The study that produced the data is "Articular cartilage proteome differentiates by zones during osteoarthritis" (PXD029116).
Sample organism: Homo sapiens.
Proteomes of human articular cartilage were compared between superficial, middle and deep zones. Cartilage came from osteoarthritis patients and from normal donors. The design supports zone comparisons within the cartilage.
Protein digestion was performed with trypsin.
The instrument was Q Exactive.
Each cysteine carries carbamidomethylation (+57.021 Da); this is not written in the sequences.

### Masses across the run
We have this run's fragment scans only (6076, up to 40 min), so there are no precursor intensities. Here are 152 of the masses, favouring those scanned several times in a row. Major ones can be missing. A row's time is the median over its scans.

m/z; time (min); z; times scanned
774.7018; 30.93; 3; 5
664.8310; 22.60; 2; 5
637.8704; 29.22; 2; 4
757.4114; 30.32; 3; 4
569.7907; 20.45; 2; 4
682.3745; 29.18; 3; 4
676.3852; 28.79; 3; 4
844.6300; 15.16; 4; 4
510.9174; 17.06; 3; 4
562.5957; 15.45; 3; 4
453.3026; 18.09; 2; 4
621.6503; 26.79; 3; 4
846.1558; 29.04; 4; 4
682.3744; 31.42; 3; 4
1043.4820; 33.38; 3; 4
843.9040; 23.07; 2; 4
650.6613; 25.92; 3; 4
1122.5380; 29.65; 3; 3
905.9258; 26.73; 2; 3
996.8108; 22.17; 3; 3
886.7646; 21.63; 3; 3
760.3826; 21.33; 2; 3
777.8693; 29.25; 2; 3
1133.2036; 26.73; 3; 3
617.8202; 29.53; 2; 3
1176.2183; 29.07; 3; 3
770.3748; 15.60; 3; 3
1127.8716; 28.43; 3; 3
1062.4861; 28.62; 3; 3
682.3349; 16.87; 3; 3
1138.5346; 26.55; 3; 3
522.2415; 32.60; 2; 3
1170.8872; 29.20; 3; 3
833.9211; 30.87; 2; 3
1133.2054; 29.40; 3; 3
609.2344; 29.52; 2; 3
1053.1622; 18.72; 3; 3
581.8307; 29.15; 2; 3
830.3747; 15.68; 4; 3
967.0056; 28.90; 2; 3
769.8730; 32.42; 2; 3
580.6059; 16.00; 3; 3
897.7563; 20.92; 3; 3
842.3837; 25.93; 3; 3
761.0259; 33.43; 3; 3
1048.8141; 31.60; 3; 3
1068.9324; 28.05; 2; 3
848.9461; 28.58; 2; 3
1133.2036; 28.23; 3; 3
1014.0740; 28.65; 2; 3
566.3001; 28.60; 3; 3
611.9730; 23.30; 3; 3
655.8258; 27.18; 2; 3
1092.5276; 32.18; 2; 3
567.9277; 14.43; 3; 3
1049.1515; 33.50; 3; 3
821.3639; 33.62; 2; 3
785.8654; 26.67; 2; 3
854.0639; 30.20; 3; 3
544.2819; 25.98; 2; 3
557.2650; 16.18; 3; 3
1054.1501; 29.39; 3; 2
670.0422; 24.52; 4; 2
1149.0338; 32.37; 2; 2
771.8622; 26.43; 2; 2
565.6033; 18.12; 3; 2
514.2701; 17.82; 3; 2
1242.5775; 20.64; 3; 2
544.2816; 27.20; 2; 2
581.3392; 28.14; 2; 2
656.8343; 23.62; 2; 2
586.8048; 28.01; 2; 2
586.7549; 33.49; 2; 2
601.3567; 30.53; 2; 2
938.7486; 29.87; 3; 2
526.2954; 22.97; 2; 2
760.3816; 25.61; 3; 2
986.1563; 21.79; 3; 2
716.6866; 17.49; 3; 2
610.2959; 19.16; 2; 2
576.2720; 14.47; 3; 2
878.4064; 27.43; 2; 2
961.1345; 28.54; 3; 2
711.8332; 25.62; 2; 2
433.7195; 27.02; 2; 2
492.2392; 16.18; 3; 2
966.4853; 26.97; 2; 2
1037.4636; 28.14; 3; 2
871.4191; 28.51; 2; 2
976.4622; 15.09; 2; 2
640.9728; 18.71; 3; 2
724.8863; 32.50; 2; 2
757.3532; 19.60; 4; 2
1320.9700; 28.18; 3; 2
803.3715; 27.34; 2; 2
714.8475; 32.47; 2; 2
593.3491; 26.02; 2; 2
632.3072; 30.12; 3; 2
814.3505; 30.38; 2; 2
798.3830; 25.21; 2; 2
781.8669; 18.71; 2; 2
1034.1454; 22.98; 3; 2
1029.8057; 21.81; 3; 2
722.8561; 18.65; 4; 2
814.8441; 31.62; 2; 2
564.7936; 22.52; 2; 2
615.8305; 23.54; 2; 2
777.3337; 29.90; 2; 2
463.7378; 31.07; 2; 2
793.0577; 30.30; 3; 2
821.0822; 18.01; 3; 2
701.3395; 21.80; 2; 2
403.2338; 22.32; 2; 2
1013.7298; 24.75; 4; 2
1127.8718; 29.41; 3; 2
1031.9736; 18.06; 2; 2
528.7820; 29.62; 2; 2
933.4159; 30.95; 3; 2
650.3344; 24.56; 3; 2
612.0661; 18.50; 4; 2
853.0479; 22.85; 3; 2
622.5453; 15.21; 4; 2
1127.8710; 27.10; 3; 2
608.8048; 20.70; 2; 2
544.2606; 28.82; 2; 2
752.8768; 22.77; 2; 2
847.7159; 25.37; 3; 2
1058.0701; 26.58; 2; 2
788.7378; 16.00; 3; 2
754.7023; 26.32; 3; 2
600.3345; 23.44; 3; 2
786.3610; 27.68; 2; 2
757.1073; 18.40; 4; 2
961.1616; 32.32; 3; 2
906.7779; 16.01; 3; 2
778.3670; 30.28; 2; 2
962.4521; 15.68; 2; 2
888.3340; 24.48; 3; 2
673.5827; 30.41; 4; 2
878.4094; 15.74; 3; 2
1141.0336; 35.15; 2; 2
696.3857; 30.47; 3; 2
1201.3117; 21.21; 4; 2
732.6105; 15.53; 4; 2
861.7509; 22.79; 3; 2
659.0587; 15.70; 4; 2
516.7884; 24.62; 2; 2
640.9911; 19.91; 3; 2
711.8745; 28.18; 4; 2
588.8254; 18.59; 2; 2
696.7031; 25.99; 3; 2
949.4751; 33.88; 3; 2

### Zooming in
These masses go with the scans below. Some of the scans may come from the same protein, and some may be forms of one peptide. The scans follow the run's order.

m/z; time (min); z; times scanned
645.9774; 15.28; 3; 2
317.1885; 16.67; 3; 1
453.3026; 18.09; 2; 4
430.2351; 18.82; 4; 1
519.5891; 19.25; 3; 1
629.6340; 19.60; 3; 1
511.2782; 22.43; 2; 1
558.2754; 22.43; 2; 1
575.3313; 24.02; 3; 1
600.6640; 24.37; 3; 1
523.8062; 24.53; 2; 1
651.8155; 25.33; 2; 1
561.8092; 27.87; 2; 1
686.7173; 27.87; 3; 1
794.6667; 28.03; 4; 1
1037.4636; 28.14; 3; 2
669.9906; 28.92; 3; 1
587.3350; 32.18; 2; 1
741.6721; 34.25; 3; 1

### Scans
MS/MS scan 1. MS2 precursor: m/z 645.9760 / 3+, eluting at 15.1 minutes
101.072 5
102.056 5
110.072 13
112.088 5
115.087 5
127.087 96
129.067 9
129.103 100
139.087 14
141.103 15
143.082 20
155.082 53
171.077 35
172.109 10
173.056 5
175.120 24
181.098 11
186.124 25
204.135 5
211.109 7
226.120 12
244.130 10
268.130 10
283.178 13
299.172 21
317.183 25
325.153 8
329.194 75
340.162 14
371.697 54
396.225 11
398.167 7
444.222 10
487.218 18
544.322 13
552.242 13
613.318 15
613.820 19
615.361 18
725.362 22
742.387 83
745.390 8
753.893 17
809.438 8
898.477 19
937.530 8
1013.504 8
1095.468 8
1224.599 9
Matched peaks: -
Sequence: unidentified

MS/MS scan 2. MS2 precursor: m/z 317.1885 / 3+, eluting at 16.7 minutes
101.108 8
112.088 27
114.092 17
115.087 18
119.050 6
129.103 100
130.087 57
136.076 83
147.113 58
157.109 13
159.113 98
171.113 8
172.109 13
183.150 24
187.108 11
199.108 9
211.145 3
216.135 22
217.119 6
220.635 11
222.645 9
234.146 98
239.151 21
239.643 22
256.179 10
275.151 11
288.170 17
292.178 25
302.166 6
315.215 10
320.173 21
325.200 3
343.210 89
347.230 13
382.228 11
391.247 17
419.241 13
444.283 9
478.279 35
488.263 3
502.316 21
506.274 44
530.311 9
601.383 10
Matched peaks: imm K 101.108 | imm R-NH3 112.088 | y1-H2O 129.103 | y1-NH3 130.087 | imm Y 136.076 | y1 147.113 | a2 159.113 | b3^2+ 172.109 | PI-CO internal 183.150 | b2 187.108 | PI internal 211.145 | y2-H2O 216.135 | y2-NH3 217.119 | y4^2+ 222.645 | y2 234.146 | VR internal 256.179 | RY-CO internal 292.178 | b5^2+ 302.166 | a3 315.215 | RY internal 320.173 | b3-H2O 325.200 | b3 343.210 | y3 347.230 | y6^2+ 382.228 | VRY internal 419.241 | y4 444.283 | a4 478.279 | b4-H2O 488.263 | b4 506.274 | RYPI internal 530.311
Sequence: SVRYPISK
How sure: confident

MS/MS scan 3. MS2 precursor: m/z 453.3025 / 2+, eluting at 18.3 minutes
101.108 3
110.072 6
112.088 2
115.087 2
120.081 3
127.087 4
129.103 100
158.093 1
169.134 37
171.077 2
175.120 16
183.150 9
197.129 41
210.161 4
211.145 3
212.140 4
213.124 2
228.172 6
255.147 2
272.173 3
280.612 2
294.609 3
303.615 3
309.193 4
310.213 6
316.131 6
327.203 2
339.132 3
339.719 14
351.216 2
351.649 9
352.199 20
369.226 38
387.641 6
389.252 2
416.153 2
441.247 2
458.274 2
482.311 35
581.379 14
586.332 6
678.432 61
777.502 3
Matched peaks: a1 101.108 | imm R-NH3 112.088 | y1-NH3 158.093 | VP-CO internal 169.134 | y1 175.120 | VP internal 197.129 | b2-H2O 210.161 | b2-NH3 211.145 | b2 228.172 | y2-NH3 255.147 | y2 272.173 | PVI internal 310.213 | y6^2+ 339.719 | y3-H2O 351.216 | y3-NH3 352.199 | y3 369.226 | y7^2+ 389.252 | y4 482.311 | y5 581.379 | y6 678.432 | y7 777.502
Sequence: KVPVIPPR
How sure: confident

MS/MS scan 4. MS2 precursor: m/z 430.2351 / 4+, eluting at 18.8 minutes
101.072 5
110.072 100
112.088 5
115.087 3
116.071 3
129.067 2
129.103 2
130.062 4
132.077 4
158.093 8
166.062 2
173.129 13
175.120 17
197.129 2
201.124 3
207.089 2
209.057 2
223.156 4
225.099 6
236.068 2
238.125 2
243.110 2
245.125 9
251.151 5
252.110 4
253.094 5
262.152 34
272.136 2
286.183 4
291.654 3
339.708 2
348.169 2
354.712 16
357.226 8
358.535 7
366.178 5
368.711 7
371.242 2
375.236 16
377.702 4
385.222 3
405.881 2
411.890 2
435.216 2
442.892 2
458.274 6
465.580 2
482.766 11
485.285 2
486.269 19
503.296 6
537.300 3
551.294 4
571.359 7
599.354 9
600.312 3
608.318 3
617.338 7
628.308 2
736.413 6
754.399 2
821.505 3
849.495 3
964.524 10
Matched peaks: imm Q 101.072 | imm H 110.072 | imm R-NH3 112.088 | y1-NH3 158.093 | a2 173.129 | y1 175.120 | b2 201.124 | LH-CO internal 223.156 | DH-CO internal 225.099 | NQ internal 243.110 | y2-NH3 245.125 | LH internal 251.151 | HN internal 252.110 | DH internal 253.094 | y2 262.152 | b3 357.226 | HLD internal 366.178 | b6^2+ 368.711 | y3 375.236 | y6^2+ 377.702 | b10^3+ 405.881 | y7^2+ 435.216 | a4 458.274 | b8^2+ 482.766 | y4-H2O 485.285 | b4 486.269 | y4 503.296 | b9^2+ 551.294 | a5 571.359 | b5 599.354 | y5-NH3 600.312 | b10^2+ 608.318 | y5 617.338 | b6 736.413 | y6 754.399 | a7 821.505 | b7 849.495 | b8 964.524
Sequence: SLRELHLDHNQISR
How sure: confident

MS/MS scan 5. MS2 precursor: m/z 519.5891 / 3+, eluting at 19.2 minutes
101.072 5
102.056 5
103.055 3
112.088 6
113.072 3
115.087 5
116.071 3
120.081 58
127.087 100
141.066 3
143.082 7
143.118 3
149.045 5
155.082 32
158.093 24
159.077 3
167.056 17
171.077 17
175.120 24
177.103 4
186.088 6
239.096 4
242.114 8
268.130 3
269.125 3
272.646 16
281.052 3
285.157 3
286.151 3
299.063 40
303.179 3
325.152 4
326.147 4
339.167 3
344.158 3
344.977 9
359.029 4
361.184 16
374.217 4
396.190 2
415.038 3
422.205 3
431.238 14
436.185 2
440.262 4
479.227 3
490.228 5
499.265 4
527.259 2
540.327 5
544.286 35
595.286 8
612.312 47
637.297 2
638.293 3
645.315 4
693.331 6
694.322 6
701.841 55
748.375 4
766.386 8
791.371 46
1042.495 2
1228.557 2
Matched peaks: imm E 102.056 | imm R-NH3 112.088 | imm F 120.081 | a2 127.087 | P(+15.99)G-CO internal 143.082 | b2 155.082 | y1-NH3 158.093 | P(+15.99)G internal 171.077 | y1 175.120 | b3 268.130 | y2-H2O 286.151 | b4 325.152 | y3-NH3 344.158 | y3 361.184 | y7^2+ 396.190 | P(+15.99)GLR internal 440.262 | y4 490.228 | P(+15.99)GLRGD internal 612.312 | y5 637.297 | y12^2+ 645.315 | y13-NH3^2+ 693.331 | y6 694.322 | y13^2+ 701.841 | b8-H2O 748.375 | b8 766.386 | y7 791.371
Sequence: GPP(+15.99)GLRGDPGFEGER
How sure: fairly confident

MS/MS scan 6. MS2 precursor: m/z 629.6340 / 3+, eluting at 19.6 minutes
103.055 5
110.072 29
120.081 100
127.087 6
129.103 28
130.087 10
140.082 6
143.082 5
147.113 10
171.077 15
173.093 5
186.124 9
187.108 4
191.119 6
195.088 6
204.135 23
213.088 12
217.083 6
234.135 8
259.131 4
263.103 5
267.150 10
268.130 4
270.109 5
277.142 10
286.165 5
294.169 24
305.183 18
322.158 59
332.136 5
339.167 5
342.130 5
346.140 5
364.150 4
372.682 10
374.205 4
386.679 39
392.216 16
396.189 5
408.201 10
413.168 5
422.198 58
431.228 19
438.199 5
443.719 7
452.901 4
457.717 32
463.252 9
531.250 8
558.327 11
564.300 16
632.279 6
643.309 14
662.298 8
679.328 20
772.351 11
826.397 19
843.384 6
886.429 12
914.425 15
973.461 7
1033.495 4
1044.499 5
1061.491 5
Matched peaks: imm H 110.072 | imm F 120.081 | y1-H2O 129.103 | y1-NH3 130.087 | AA internal 143.082 | y1 147.113 | TA internal 173.093 | y2-H2O 186.124 | y2-NH3 187.108 | y2 204.135 | PD internal 213.088 | DT internal 217.083 | FD internal 263.103 | b2-NH3 277.142 | b2 294.169 | y3 305.183 | b5^2+ 322.158 | PDE internal 342.130 | FDT-H2O internal 346.140 | FDT internal 364.150 | y4-H2O 374.205 | b6^2+ 386.679 | y4 392.216 | PDEA internal 413.168 | b7^2+ 422.198 | b3 431.228 | b8^2+ 457.717 | y5 463.252 | b9^2+ 531.250 | y6 564.300 | b5 643.309 | b11^2+ 662.298 | y7 679.328 | b6 772.351 | y8 826.397 | b7 843.384 | a8 886.429 | b8 914.425 | y9 973.461 | a9 1033.495 | y10 1044.499 | b9 1061.491
Sequence: HRHPDEAAFFDTASTGK
How sure: confident

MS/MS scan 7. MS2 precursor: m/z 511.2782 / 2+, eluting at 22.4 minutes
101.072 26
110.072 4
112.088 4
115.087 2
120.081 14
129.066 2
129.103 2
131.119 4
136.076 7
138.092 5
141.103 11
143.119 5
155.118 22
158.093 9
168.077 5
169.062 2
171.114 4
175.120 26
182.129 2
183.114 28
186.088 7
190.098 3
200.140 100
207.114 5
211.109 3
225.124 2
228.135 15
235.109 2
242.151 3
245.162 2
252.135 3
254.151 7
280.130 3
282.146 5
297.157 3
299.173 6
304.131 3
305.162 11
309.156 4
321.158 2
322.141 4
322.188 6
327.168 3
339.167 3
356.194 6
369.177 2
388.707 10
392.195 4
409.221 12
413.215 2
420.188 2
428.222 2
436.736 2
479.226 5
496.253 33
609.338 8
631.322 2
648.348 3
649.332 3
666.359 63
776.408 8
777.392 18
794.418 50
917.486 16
Matched peaks: imm Q 101.072 | imm R-NH3 112.088 | imm F 120.081 | GI-CO internal 143.119 | y1-NH3 158.093 | GI internal 171.114 | y1 175.120 | QG internal 186.088 | a2 200.140 | SF-CO internal 207.114 | b2-NH3 211.109 | b2 228.135 | SF internal 235.109 | LQ internal 242.151 | LQG internal 299.173 | SSF-H2O internal 304.131 | y2-NH3 305.162 | SSF internal 322.141 | y2 322.188 | b3-NH3 339.167 | b3 356.194 | y7-H2O^2+ 388.707 | y3-NH3 392.195 | y3 409.221 | b4 413.215 | y4-NH3 479.226 | y4 496.253 | y5 609.338 | y6-H2O 648.348 | y6-NH3 649.332 | y6 666.359 | y7-H2O 776.408 | y7-NH3 777.392 | y7 794.418
Sequence: NLQGISSFR
How sure: confident

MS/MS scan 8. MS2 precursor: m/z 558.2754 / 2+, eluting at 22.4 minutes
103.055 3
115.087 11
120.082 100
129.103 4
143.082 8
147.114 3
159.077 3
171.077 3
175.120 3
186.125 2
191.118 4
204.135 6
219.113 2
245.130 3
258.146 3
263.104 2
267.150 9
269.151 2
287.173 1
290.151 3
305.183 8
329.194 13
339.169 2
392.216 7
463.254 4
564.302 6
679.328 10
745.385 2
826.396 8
Against scan 6, the neutral mass is about 771.34 Da lighter. Recurring here: that scan's y1, y2, y3, y4, y5, y6, y7 and y8. Shifted by that mass: that scan's b8 to 143.082 (b2 here), b9 to 290.151 (b3 here).
Matched peaks: a2 115.087 | imm F 120.082 | y1-H2O 129.103 | b2 143.082 | y1 147.114 | AS internal 159.077 | y2-H2O 186.125 | AF-CO internal 191.118 | y2 204.135 | AF internal 219.113 | FD internal 263.104 | y3-H2O 287.173 | b3 290.151 | y3 305.183 | y4 392.216 | y5 463.254 | y6 564.302 | y7 679.328 | y8 826.396
Sequence: AAFFDTASTGK
How sure: confident

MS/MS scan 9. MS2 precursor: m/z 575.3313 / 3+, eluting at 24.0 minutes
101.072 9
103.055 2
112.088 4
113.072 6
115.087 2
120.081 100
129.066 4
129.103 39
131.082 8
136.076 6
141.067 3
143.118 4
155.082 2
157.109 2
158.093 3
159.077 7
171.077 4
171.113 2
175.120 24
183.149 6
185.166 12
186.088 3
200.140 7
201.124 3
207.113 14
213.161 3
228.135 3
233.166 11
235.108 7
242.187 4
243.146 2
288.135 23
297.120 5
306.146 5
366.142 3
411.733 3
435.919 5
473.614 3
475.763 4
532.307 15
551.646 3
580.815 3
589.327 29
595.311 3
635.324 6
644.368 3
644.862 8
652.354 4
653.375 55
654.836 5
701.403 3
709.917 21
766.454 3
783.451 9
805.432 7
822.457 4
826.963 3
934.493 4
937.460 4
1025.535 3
Matched peaks: imm Q 101.072 | imm R-NH3 112.088 | imm F 120.081 | a2 131.082 | b2-H2O 141.067 | GI-CO internal 143.118 | y1-H2O 157.109 | y1-NH3 158.093 | b2 159.077 | GI internal 171.113 | y1 175.120 | QG internal 186.088 | NL-CO internal 200.140 | IS internal 201.124 | SF-CO internal 207.113 | NL internal 228.135 | SF internal 235.108 | IK internal 242.187 | KN internal 243.146 | b3-H2O 288.135 | b3 306.146 | y7^2+ 411.733 | y12^3+ 473.614 | y8^2+ 475.763 | y9^2+ 532.307 | y14^3+ 551.646 | y10-NH3^2+ 580.815 | y10^2+ 589.327 | y5-NH3 635.324 | y11-H2O^2+ 644.368 | y11-NH3^2+ 644.862 | y5 652.354 | y11^2+ 653.375 | y12-NH3^2+ 701.403 | y12^2+ 709.917 | y13^2+ 783.451 | y7-NH3 805.432 | y7 822.457 | y14^2+ 826.963
Sequence: ASFIKNLQGISSFRR
How sure: fairly confident

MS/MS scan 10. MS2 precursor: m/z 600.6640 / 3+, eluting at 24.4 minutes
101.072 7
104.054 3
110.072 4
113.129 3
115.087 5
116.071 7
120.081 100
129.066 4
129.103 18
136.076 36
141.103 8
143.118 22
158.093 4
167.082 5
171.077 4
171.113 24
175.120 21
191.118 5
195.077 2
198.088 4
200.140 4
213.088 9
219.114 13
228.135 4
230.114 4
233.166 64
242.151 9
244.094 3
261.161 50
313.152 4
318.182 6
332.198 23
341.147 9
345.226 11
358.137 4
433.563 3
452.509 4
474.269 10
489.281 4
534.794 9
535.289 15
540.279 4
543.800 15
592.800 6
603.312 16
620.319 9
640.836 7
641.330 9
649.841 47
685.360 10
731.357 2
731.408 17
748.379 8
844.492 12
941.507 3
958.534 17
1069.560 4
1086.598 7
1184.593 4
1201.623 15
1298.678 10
Matched peaks: imm Q 101.072 | imm F 120.081 | AV-CO internal 143.118 | y1-NH3 158.093 | AV internal 171.113 | y1 175.120 | FA-CO internal 191.118 | NL-CO internal 200.140 | PN(+0.98) internal 213.088 | FA internal 219.114 | NL internal 228.135 | a2 233.166 | AVA internal 242.151 | N(+0.98)Q internal 244.094 | b2 261.161 | FAV internal 318.182 | b3 332.198 | PN(+0.98)Q internal 341.147 | y3 345.226 | N(+0.98)QN internal 358.137 | y4 474.269 | y9-H2O^2+ 534.794 | y9-NH3^2+ 535.289 | y9^2+ 543.800 | y10-NH3^2+ 592.800 | y5 603.312 | y11-H2O^2+ 640.836 | y11-NH3^2+ 641.330 | y11^2+ 649.841 | y12^2+ 685.360 | y6 731.408 | b14-NH3^2+ 748.379 | y7 844.492 | y8-NH3 941.507 | y8 958.534 | y9 1086.598 | y10-NH3 1184.593 | y10 1201.623 | y11 1298.678
Sequence: LFAVAPN(+0.98)QNLKEQ(+0.98)GLR
How sure: confident

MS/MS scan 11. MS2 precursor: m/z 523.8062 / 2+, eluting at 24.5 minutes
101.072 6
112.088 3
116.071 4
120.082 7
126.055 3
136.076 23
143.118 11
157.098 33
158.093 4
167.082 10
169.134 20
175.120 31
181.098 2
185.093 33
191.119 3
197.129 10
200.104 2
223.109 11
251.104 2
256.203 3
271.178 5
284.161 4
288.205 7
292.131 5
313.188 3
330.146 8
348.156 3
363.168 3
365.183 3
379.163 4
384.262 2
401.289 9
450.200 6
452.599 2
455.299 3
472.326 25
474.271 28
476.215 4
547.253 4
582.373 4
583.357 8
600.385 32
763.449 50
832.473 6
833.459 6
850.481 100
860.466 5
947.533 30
Matched peaks: imm Q 101.072 | imm R-NH3 112.088 | imm Y 136.076 | PS-CO internal 157.098 | y1-NH3 158.093 | PS-H2O internal 167.082 | a2 169.134 | y1 175.120 | PS internal 185.093 | b2 197.129 | QA internal 200.104 | SY-CO internal 223.109 | SY internal 251.104 | y2-NH3 271.178 | b3 284.161 | y2 288.205 | YQ internal 292.131 | QAL internal 313.188 | PSY-H2O internal 330.146 | PSY internal 348.156 | YQA internal 363.168 | SYQ internal 379.163 | y3-NH3 384.262 | y3 401.289 | SYQA internal 450.200 | y4-NH3 455.299 | y4 472.326 | y8^2+ 474.271 | PSYQ internal 476.215 | PSYQA internal 547.253 | y5-NH3 583.357 | y5 600.385 | y6 763.449 | y7-H2O 832.473 | y7-NH3 833.459 | y7 850.481 | y8 947.533
Sequence: VPSYQALLR
How sure: confident

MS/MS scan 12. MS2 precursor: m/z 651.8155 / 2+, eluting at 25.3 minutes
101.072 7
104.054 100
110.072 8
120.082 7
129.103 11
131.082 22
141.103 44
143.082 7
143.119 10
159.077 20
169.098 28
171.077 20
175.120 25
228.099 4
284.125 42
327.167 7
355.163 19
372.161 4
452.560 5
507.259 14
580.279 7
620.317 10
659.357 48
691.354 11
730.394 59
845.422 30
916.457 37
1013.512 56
Matched peaks: -
Sequence: no reliable match

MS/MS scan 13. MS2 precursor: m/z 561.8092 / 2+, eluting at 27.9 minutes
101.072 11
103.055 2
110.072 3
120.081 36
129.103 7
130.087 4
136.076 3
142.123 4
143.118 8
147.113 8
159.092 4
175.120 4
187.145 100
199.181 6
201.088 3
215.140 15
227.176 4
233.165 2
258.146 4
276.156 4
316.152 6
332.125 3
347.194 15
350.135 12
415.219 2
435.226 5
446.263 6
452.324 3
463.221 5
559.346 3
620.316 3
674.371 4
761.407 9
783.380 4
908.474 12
Matched peaks: imm F 120.081 | y1-H2O 129.103 | y1-NH3 130.087 | y1 147.113 | a2 187.145 | AE internal 201.088 | b2 215.140 | y2-H2O 258.146 | y2 276.156 | SDL internal 316.152 | FSD-H2O internal 332.125 | y3 347.194 | FSD internal 350.135 | SDLV internal 415.219 | y4 446.263 | LFSD internal 463.221 | y5 559.346 | y6 674.371 | y7 761.407 | y8 908.474
Sequence: TLFSDLVAEK
How sure: confident

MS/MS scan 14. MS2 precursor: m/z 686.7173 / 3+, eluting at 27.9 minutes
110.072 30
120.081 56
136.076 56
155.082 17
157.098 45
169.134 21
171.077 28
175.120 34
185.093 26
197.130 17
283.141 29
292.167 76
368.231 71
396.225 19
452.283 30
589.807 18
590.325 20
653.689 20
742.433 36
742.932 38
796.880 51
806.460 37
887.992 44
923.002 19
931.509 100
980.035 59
Relative to scan 11, this peptide measures about 1011.53 Da heavier. The peaks in common include that scan's b2 and y1. Moved by the same mass, divided by the ion's charge: that scan's y8^2+ to 980.035 (y17^2+ here).
Matched peaks: imm H 110.072 | imm F 120.081 | imm Y 136.076 | GV internal 157.098 | a2 169.134 | y1 175.120 | PS internal 185.093 | b2 197.130 | y5 590.325 | y17^3+ 653.689 | y13^2+ 742.433 | y13^2+ isotope 742.932 | y14^2+ 806.460 | y15^2+ 887.992 | y16-NH3^2+ 923.002 | y16^2+ 931.509 | y17^2+ 980.035
Sequence: VPSYQALLRGVFHQTVSR
How sure: fairly confident

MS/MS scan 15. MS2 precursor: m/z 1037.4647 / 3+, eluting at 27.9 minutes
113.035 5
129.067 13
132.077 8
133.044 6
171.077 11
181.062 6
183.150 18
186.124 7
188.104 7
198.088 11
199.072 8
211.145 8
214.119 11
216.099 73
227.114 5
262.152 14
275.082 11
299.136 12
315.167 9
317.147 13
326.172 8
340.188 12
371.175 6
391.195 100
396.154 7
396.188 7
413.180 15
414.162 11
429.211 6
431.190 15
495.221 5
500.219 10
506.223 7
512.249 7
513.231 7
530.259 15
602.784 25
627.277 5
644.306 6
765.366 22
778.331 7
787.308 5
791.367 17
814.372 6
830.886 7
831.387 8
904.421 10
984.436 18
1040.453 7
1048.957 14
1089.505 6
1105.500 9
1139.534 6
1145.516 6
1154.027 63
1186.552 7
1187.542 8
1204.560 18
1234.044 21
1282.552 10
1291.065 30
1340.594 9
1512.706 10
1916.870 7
Matched peaks: imm C(cam) 133.044 | PI-CO internal 183.150 | NV-CO internal 186.124 | a2 188.104 | b2-H2O 198.088 | b2-NH3 199.072 | PI internal 211.145 | NV internal 214.119 | b2 216.099 | NC internal 275.082 | b3-H2O 299.136 | TNV internal 315.167 | b3 317.147 | PLD internal 326.172 | PIE internal 340.188 | CPI internal 371.175 | y3 391.195 | y6^2+ 396.188 | b4-H2O 413.180 | b4-NH3 414.162 | NTNV internal 429.211 | b4 431.190 | CPIE internal 500.219 | y4 506.223 | b5-H2O 512.249 | b5-NH3 513.231 | b5 530.259 | y10^2+ 602.784 | b6-NH3 627.277 | b6 644.306 | y13^2+ 765.366 | PIECFM internal 778.331 | b7-NH3 787.308 | y6 791.367 | y14^2+ 830.886 | y14^2+ isotope 831.387 | y15^2+ 904.421 | y16^2+ 984.436 | y17-NH3^2+ 1040.453 | y17^2+ 1048.957 | y9 1105.500 | y19-NH3^2+ 1145.516 | y19^2+ 1154.027 | y10-H2O 1186.552 | y10-NH3 1187.542 | y10 1204.560 | y20^2+ 1234.044 | y21-NH3^2+ 1282.552 | y21^2+ 1291.065 | y22^2+ 1340.594 | y13-NH3 1512.706
Sequence: TNTNVNCPIECFMPLDVQADREDSRE
How sure: confident

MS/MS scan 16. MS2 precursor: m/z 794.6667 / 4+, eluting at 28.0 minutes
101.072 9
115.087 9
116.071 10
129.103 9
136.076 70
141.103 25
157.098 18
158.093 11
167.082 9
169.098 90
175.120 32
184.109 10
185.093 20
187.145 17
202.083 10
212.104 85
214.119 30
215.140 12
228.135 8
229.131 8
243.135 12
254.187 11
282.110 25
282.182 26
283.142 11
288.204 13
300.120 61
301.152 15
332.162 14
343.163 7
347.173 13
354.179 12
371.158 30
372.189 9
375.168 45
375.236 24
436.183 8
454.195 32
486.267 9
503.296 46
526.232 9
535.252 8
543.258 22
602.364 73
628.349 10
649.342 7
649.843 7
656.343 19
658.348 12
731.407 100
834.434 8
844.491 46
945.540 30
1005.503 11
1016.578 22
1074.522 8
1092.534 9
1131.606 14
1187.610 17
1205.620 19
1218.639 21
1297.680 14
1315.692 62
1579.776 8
Matched peaks: imm Q 101.072 | imm Y 136.076 | PA-CO internal 141.103 | PS-CO internal 157.098 | y1-NH3 158.093 | PS-H2O internal 167.082 | PA internal 169.098 | y1 175.120 | PN-CO internal 184.109 | PS internal 185.093 | TL-CO internal 187.145 | NS internal 202.083 | PN internal 212.104 | b2 214.119 | TL internal 215.140 | VQ internal 228.135 | LE internal 243.135 | PSD-H2O internal 282.110 | PAI internal 282.182 | b3-H2O 283.142 | y2 288.204 | PSD internal 300.120 | b3 301.152 | YPA internal 332.162 | b4-H2O 354.179 | PSDA internal 371.158 | b4 372.189 | PNY internal 375.168 | y3 375.236 | NSAY internal 436.183 | y4-NH3 486.267 | y4 503.296 | b5 535.252 | PNYPA internal 543.258 | y5 602.364 | y12-H2O^2+ 649.342 | y12-H2O^2+ isotope 649.843 | PNYPAI internal 656.343 | y12^2+ 658.348 | y6 731.407 | y7 844.491 | y8 945.540 | b9 1005.503 | y9 1016.578 | b10-H2O 1074.522 | b10 1092.534 | y10 1131.606 | b11-H2O 1187.610 | b11 1205.620 | y11 1218.639 | y12-H2O 1297.680 | y12 1315.692 | b14 1579.776
Sequence: VNSAYQDKVSLPNYPAIPSDATLEVQSLR
How sure: confident

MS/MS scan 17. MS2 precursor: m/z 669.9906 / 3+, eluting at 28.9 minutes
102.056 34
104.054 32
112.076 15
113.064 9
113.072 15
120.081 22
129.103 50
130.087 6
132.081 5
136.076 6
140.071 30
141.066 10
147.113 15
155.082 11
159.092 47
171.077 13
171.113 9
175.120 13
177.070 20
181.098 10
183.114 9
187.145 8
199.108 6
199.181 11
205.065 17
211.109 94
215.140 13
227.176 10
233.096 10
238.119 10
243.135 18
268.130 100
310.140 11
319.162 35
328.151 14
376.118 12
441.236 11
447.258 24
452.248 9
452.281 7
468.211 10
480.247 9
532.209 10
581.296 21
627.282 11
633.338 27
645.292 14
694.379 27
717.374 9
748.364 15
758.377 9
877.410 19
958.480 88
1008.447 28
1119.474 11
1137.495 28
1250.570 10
Matched peaks: imm E 102.056 | imm M 104.054 | y1-H2O 129.103 | y1-NH3 130.087 | b2-CH4SO 141.066 | y1 147.113 | imm W 159.092 | a2 177.070 | b2 205.065 | b3-CH4SO 238.119 | PTE-H2O internal 310.140 | y3 319.162 | PTE internal 328.151 | MED internal 376.118 | PTEL internal 441.236 | y4 447.258 | b5-CH4SO 468.211 | b5 532.209 | b6-CH4SO 581.296 | b6-H2O 627.282 | y5 633.338 | b6 645.292 | b7-CH4SO 694.379 | y6 748.364 | b7 758.377 | y7 877.410 | y8 1008.447 | y9-H2O 1119.474 | y9 1137.495 | y10 1250.570
Sequence: M(+15.99)GPTELLIEMEDWKGDK
How sure: confident

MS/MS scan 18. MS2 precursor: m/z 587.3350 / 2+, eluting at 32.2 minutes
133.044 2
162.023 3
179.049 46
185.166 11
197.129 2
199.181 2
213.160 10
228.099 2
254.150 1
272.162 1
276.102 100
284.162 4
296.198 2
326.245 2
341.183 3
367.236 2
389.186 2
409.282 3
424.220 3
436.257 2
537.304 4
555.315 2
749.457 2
Matched peaks: imm C(cam) 133.044 | y1 179.049 | a2 185.166 | b2 213.160 | LGT-H2O internal 254.150 | LGT internal 272.162 | y2 276.102 | b3 326.245 | y3 389.186
Sequence: VLLGTSLTIPC
How sure: confident

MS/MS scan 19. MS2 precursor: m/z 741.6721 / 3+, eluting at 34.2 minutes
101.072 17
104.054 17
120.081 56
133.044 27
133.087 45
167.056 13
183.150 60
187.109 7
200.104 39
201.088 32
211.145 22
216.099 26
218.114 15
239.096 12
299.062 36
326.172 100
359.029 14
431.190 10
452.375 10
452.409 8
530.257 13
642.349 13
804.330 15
Against scan 15, this peptide measures about 887.38 Da lighter. Shared peaks include that scan's b2, b4 and b5.
Matched peaks: imm Q 101.072 | imm M 104.054 | imm F 120.081 | imm C(cam) 133.044 | y2-H2O 200.104 | y2-NH3 201.088 | b2 216.099 | y2 218.114 | PLD internal 326.172 | b4 431.190 | b5 530.257 | y6 642.349 | b7 804.330
Sequence: TNTNVNCPIECFMPLDVQA
How sure: fairly confident

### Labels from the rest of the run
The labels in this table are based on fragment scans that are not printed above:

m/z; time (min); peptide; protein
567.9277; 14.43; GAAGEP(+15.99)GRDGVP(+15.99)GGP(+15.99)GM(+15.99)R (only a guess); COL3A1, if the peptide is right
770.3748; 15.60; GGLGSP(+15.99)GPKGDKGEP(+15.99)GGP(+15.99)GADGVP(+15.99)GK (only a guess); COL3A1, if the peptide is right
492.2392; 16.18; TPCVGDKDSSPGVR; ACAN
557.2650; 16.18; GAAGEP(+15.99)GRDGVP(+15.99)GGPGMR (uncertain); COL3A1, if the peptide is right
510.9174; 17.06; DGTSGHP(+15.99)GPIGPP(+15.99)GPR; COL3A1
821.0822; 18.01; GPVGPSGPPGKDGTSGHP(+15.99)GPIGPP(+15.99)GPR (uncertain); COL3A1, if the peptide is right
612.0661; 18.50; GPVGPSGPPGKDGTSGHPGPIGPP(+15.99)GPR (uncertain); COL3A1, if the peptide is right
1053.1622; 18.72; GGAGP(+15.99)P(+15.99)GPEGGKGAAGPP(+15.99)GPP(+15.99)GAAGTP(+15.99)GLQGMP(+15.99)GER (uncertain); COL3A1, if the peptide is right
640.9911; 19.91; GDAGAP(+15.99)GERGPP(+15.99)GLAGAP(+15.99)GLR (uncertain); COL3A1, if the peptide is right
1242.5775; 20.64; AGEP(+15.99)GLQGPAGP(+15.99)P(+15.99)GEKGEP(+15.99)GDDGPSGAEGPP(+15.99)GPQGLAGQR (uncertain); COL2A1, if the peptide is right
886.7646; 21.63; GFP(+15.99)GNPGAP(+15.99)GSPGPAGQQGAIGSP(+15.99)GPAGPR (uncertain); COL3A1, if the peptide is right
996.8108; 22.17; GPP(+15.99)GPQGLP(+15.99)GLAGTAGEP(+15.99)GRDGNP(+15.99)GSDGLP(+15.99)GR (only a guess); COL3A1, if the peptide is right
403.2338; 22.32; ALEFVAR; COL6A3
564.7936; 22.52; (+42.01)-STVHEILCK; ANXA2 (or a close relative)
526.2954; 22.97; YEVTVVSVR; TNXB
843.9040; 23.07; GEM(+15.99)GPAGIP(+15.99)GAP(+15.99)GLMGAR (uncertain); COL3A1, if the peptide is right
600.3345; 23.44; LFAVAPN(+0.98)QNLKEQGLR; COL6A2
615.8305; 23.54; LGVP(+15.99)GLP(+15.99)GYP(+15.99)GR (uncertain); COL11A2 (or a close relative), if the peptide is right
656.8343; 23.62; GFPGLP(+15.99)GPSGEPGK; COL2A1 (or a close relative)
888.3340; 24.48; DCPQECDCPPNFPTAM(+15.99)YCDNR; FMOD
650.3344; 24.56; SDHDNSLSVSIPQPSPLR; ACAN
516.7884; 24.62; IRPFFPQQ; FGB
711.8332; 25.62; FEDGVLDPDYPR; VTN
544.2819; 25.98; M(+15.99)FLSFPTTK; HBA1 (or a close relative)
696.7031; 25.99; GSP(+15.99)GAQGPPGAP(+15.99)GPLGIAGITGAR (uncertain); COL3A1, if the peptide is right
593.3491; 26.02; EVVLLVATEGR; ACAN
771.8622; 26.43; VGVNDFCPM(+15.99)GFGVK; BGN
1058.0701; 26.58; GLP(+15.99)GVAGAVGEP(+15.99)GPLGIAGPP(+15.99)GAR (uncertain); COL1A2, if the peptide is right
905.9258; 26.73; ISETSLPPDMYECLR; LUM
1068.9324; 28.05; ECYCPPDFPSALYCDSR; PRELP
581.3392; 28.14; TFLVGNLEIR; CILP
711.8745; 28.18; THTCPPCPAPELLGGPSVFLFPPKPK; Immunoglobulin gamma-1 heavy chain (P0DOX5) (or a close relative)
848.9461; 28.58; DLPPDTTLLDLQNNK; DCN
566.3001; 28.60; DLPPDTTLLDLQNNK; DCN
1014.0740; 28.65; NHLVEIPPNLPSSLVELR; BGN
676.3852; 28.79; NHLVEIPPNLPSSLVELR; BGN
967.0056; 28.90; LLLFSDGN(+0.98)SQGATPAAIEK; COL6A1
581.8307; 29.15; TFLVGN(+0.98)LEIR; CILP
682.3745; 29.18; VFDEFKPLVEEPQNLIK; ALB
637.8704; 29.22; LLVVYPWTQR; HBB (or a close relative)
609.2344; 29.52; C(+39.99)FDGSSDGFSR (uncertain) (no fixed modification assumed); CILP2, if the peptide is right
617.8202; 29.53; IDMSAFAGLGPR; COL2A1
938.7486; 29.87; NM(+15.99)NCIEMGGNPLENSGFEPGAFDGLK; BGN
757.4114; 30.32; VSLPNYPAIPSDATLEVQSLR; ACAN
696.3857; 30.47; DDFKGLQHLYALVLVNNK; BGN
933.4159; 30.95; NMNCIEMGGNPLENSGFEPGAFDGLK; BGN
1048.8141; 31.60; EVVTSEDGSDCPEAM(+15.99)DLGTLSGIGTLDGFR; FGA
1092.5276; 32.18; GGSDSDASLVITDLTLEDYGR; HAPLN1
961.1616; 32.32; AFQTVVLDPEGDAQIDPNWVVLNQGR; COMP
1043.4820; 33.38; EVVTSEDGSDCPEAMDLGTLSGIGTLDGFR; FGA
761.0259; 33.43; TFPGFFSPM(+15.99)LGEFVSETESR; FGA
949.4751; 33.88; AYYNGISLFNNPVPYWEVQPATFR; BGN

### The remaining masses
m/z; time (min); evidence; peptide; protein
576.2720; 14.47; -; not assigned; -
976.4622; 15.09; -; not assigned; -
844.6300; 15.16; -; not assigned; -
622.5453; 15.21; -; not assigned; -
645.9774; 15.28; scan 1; not assigned; -
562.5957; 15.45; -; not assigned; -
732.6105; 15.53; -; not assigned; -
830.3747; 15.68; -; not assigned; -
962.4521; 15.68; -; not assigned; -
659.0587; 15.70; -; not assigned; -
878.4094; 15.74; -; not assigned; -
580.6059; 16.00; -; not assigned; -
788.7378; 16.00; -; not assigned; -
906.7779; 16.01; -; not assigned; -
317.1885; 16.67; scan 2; SVRYPISK; ACAN
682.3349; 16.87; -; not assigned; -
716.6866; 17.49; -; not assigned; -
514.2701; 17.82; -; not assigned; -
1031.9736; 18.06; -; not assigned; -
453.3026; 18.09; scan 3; KVPVIPPR; PRELP
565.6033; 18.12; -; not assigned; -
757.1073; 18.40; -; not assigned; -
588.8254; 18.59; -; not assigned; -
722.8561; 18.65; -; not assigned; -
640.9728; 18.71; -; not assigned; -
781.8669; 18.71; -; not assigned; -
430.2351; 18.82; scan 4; SLRELHLDHNQISR; FMOD
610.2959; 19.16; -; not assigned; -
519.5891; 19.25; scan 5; GPP(+15.99)GLRGDPGFEGER; COL6A1
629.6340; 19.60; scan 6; HRHPDEAAFFDTASTGK; FGA
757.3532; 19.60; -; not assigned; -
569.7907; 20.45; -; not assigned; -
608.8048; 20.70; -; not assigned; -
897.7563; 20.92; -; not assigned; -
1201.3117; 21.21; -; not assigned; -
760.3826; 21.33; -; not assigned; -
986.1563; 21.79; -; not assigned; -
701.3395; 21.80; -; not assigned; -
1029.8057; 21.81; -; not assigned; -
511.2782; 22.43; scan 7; NLQGISSFR; COL6A2
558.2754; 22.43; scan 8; AAFFDTASTGK; FGA
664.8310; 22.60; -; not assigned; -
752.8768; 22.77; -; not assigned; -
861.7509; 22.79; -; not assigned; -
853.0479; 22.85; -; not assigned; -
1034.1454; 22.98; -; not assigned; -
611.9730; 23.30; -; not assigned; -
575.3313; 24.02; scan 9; ASFIKNLQGISSFRR; COL6A2
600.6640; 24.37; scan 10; LFAVAPN(+0.98)QNLKEQ(+0.98)GLR; COL6A2
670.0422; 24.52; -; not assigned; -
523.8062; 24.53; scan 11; VPSYQALLR; COL6A1
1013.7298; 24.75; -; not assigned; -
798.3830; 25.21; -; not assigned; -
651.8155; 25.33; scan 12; not assigned; -
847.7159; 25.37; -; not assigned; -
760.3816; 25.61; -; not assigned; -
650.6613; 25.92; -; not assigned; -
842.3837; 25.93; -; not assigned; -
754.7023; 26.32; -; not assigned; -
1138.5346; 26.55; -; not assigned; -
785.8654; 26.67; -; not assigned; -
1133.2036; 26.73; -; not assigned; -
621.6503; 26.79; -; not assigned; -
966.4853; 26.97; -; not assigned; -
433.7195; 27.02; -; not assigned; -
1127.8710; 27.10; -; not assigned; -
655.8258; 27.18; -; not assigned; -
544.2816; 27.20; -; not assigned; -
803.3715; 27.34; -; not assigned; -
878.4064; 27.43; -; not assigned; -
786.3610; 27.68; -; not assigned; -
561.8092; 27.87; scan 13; TLFSDLVAEK; COL6A2
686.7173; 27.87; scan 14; VPSYQALLRGVFHQTVSR; COL6A1
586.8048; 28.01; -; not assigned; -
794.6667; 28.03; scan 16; VNSAYQDKVSLPNYPAIPSDATLEVQSLR; ACAN
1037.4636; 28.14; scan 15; TNTNVNCPIECFMPLDVQADREDSRE; FN1
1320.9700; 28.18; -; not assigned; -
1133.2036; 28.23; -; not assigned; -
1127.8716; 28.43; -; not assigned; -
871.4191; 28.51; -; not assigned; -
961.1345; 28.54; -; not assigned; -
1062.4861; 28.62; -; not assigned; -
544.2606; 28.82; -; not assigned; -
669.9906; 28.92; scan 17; M(+15.99)GPTELLIEMEDWKGDK; FGB
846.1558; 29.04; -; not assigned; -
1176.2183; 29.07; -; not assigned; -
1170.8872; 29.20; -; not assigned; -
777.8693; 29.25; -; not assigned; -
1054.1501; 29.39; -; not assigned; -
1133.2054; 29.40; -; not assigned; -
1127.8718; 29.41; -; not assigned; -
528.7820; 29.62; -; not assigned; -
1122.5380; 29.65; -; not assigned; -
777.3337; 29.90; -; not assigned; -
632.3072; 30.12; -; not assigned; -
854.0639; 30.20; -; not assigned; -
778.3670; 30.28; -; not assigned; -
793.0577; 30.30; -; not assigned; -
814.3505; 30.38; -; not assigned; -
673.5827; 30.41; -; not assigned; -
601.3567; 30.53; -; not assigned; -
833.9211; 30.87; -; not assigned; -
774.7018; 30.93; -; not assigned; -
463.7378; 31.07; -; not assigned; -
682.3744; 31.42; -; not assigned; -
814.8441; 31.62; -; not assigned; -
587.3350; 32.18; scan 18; VLLGTSLTIPC; ACAN
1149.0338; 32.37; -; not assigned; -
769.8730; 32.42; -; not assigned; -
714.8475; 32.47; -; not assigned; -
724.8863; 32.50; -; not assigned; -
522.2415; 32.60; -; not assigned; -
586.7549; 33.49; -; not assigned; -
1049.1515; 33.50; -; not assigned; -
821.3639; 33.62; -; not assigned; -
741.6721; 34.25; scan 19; TNTNVNCPIECFMPLDVQA; FN1
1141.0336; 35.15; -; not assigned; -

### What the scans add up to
- Scans 2, 16 and 18: 3 peptides of Aggrecan core protein (ACAN, P16112). These scans cover residues 41-51, 96-124 and 306-313 of its 2530 residues.
- Scans 5, 11 and 14: 3 peptides of Collagen alpha-1(VI) chain (COL6A1, P12109). These scans cover residues 257-271 and 1006-1023 of its 1028 residues.
- Scans 6 and 8: 2 peptides of Fibrinogen alpha chain (FGA, P02671). These scans cover residues 511-527 of its 866 residues.
- Scans 7, 9, 10 and 13: 4 peptides of Collagen alpha-2(VI) chain (COL6A2, P12110). These scans cover residues 116-130, 187-202 and 787-796 of its 1019 residues.
- Scans 15 and 19: 2 peptides of Fibronectin (FN1, P02751). These scans cover residues 2452-2477 of its 2477 residues.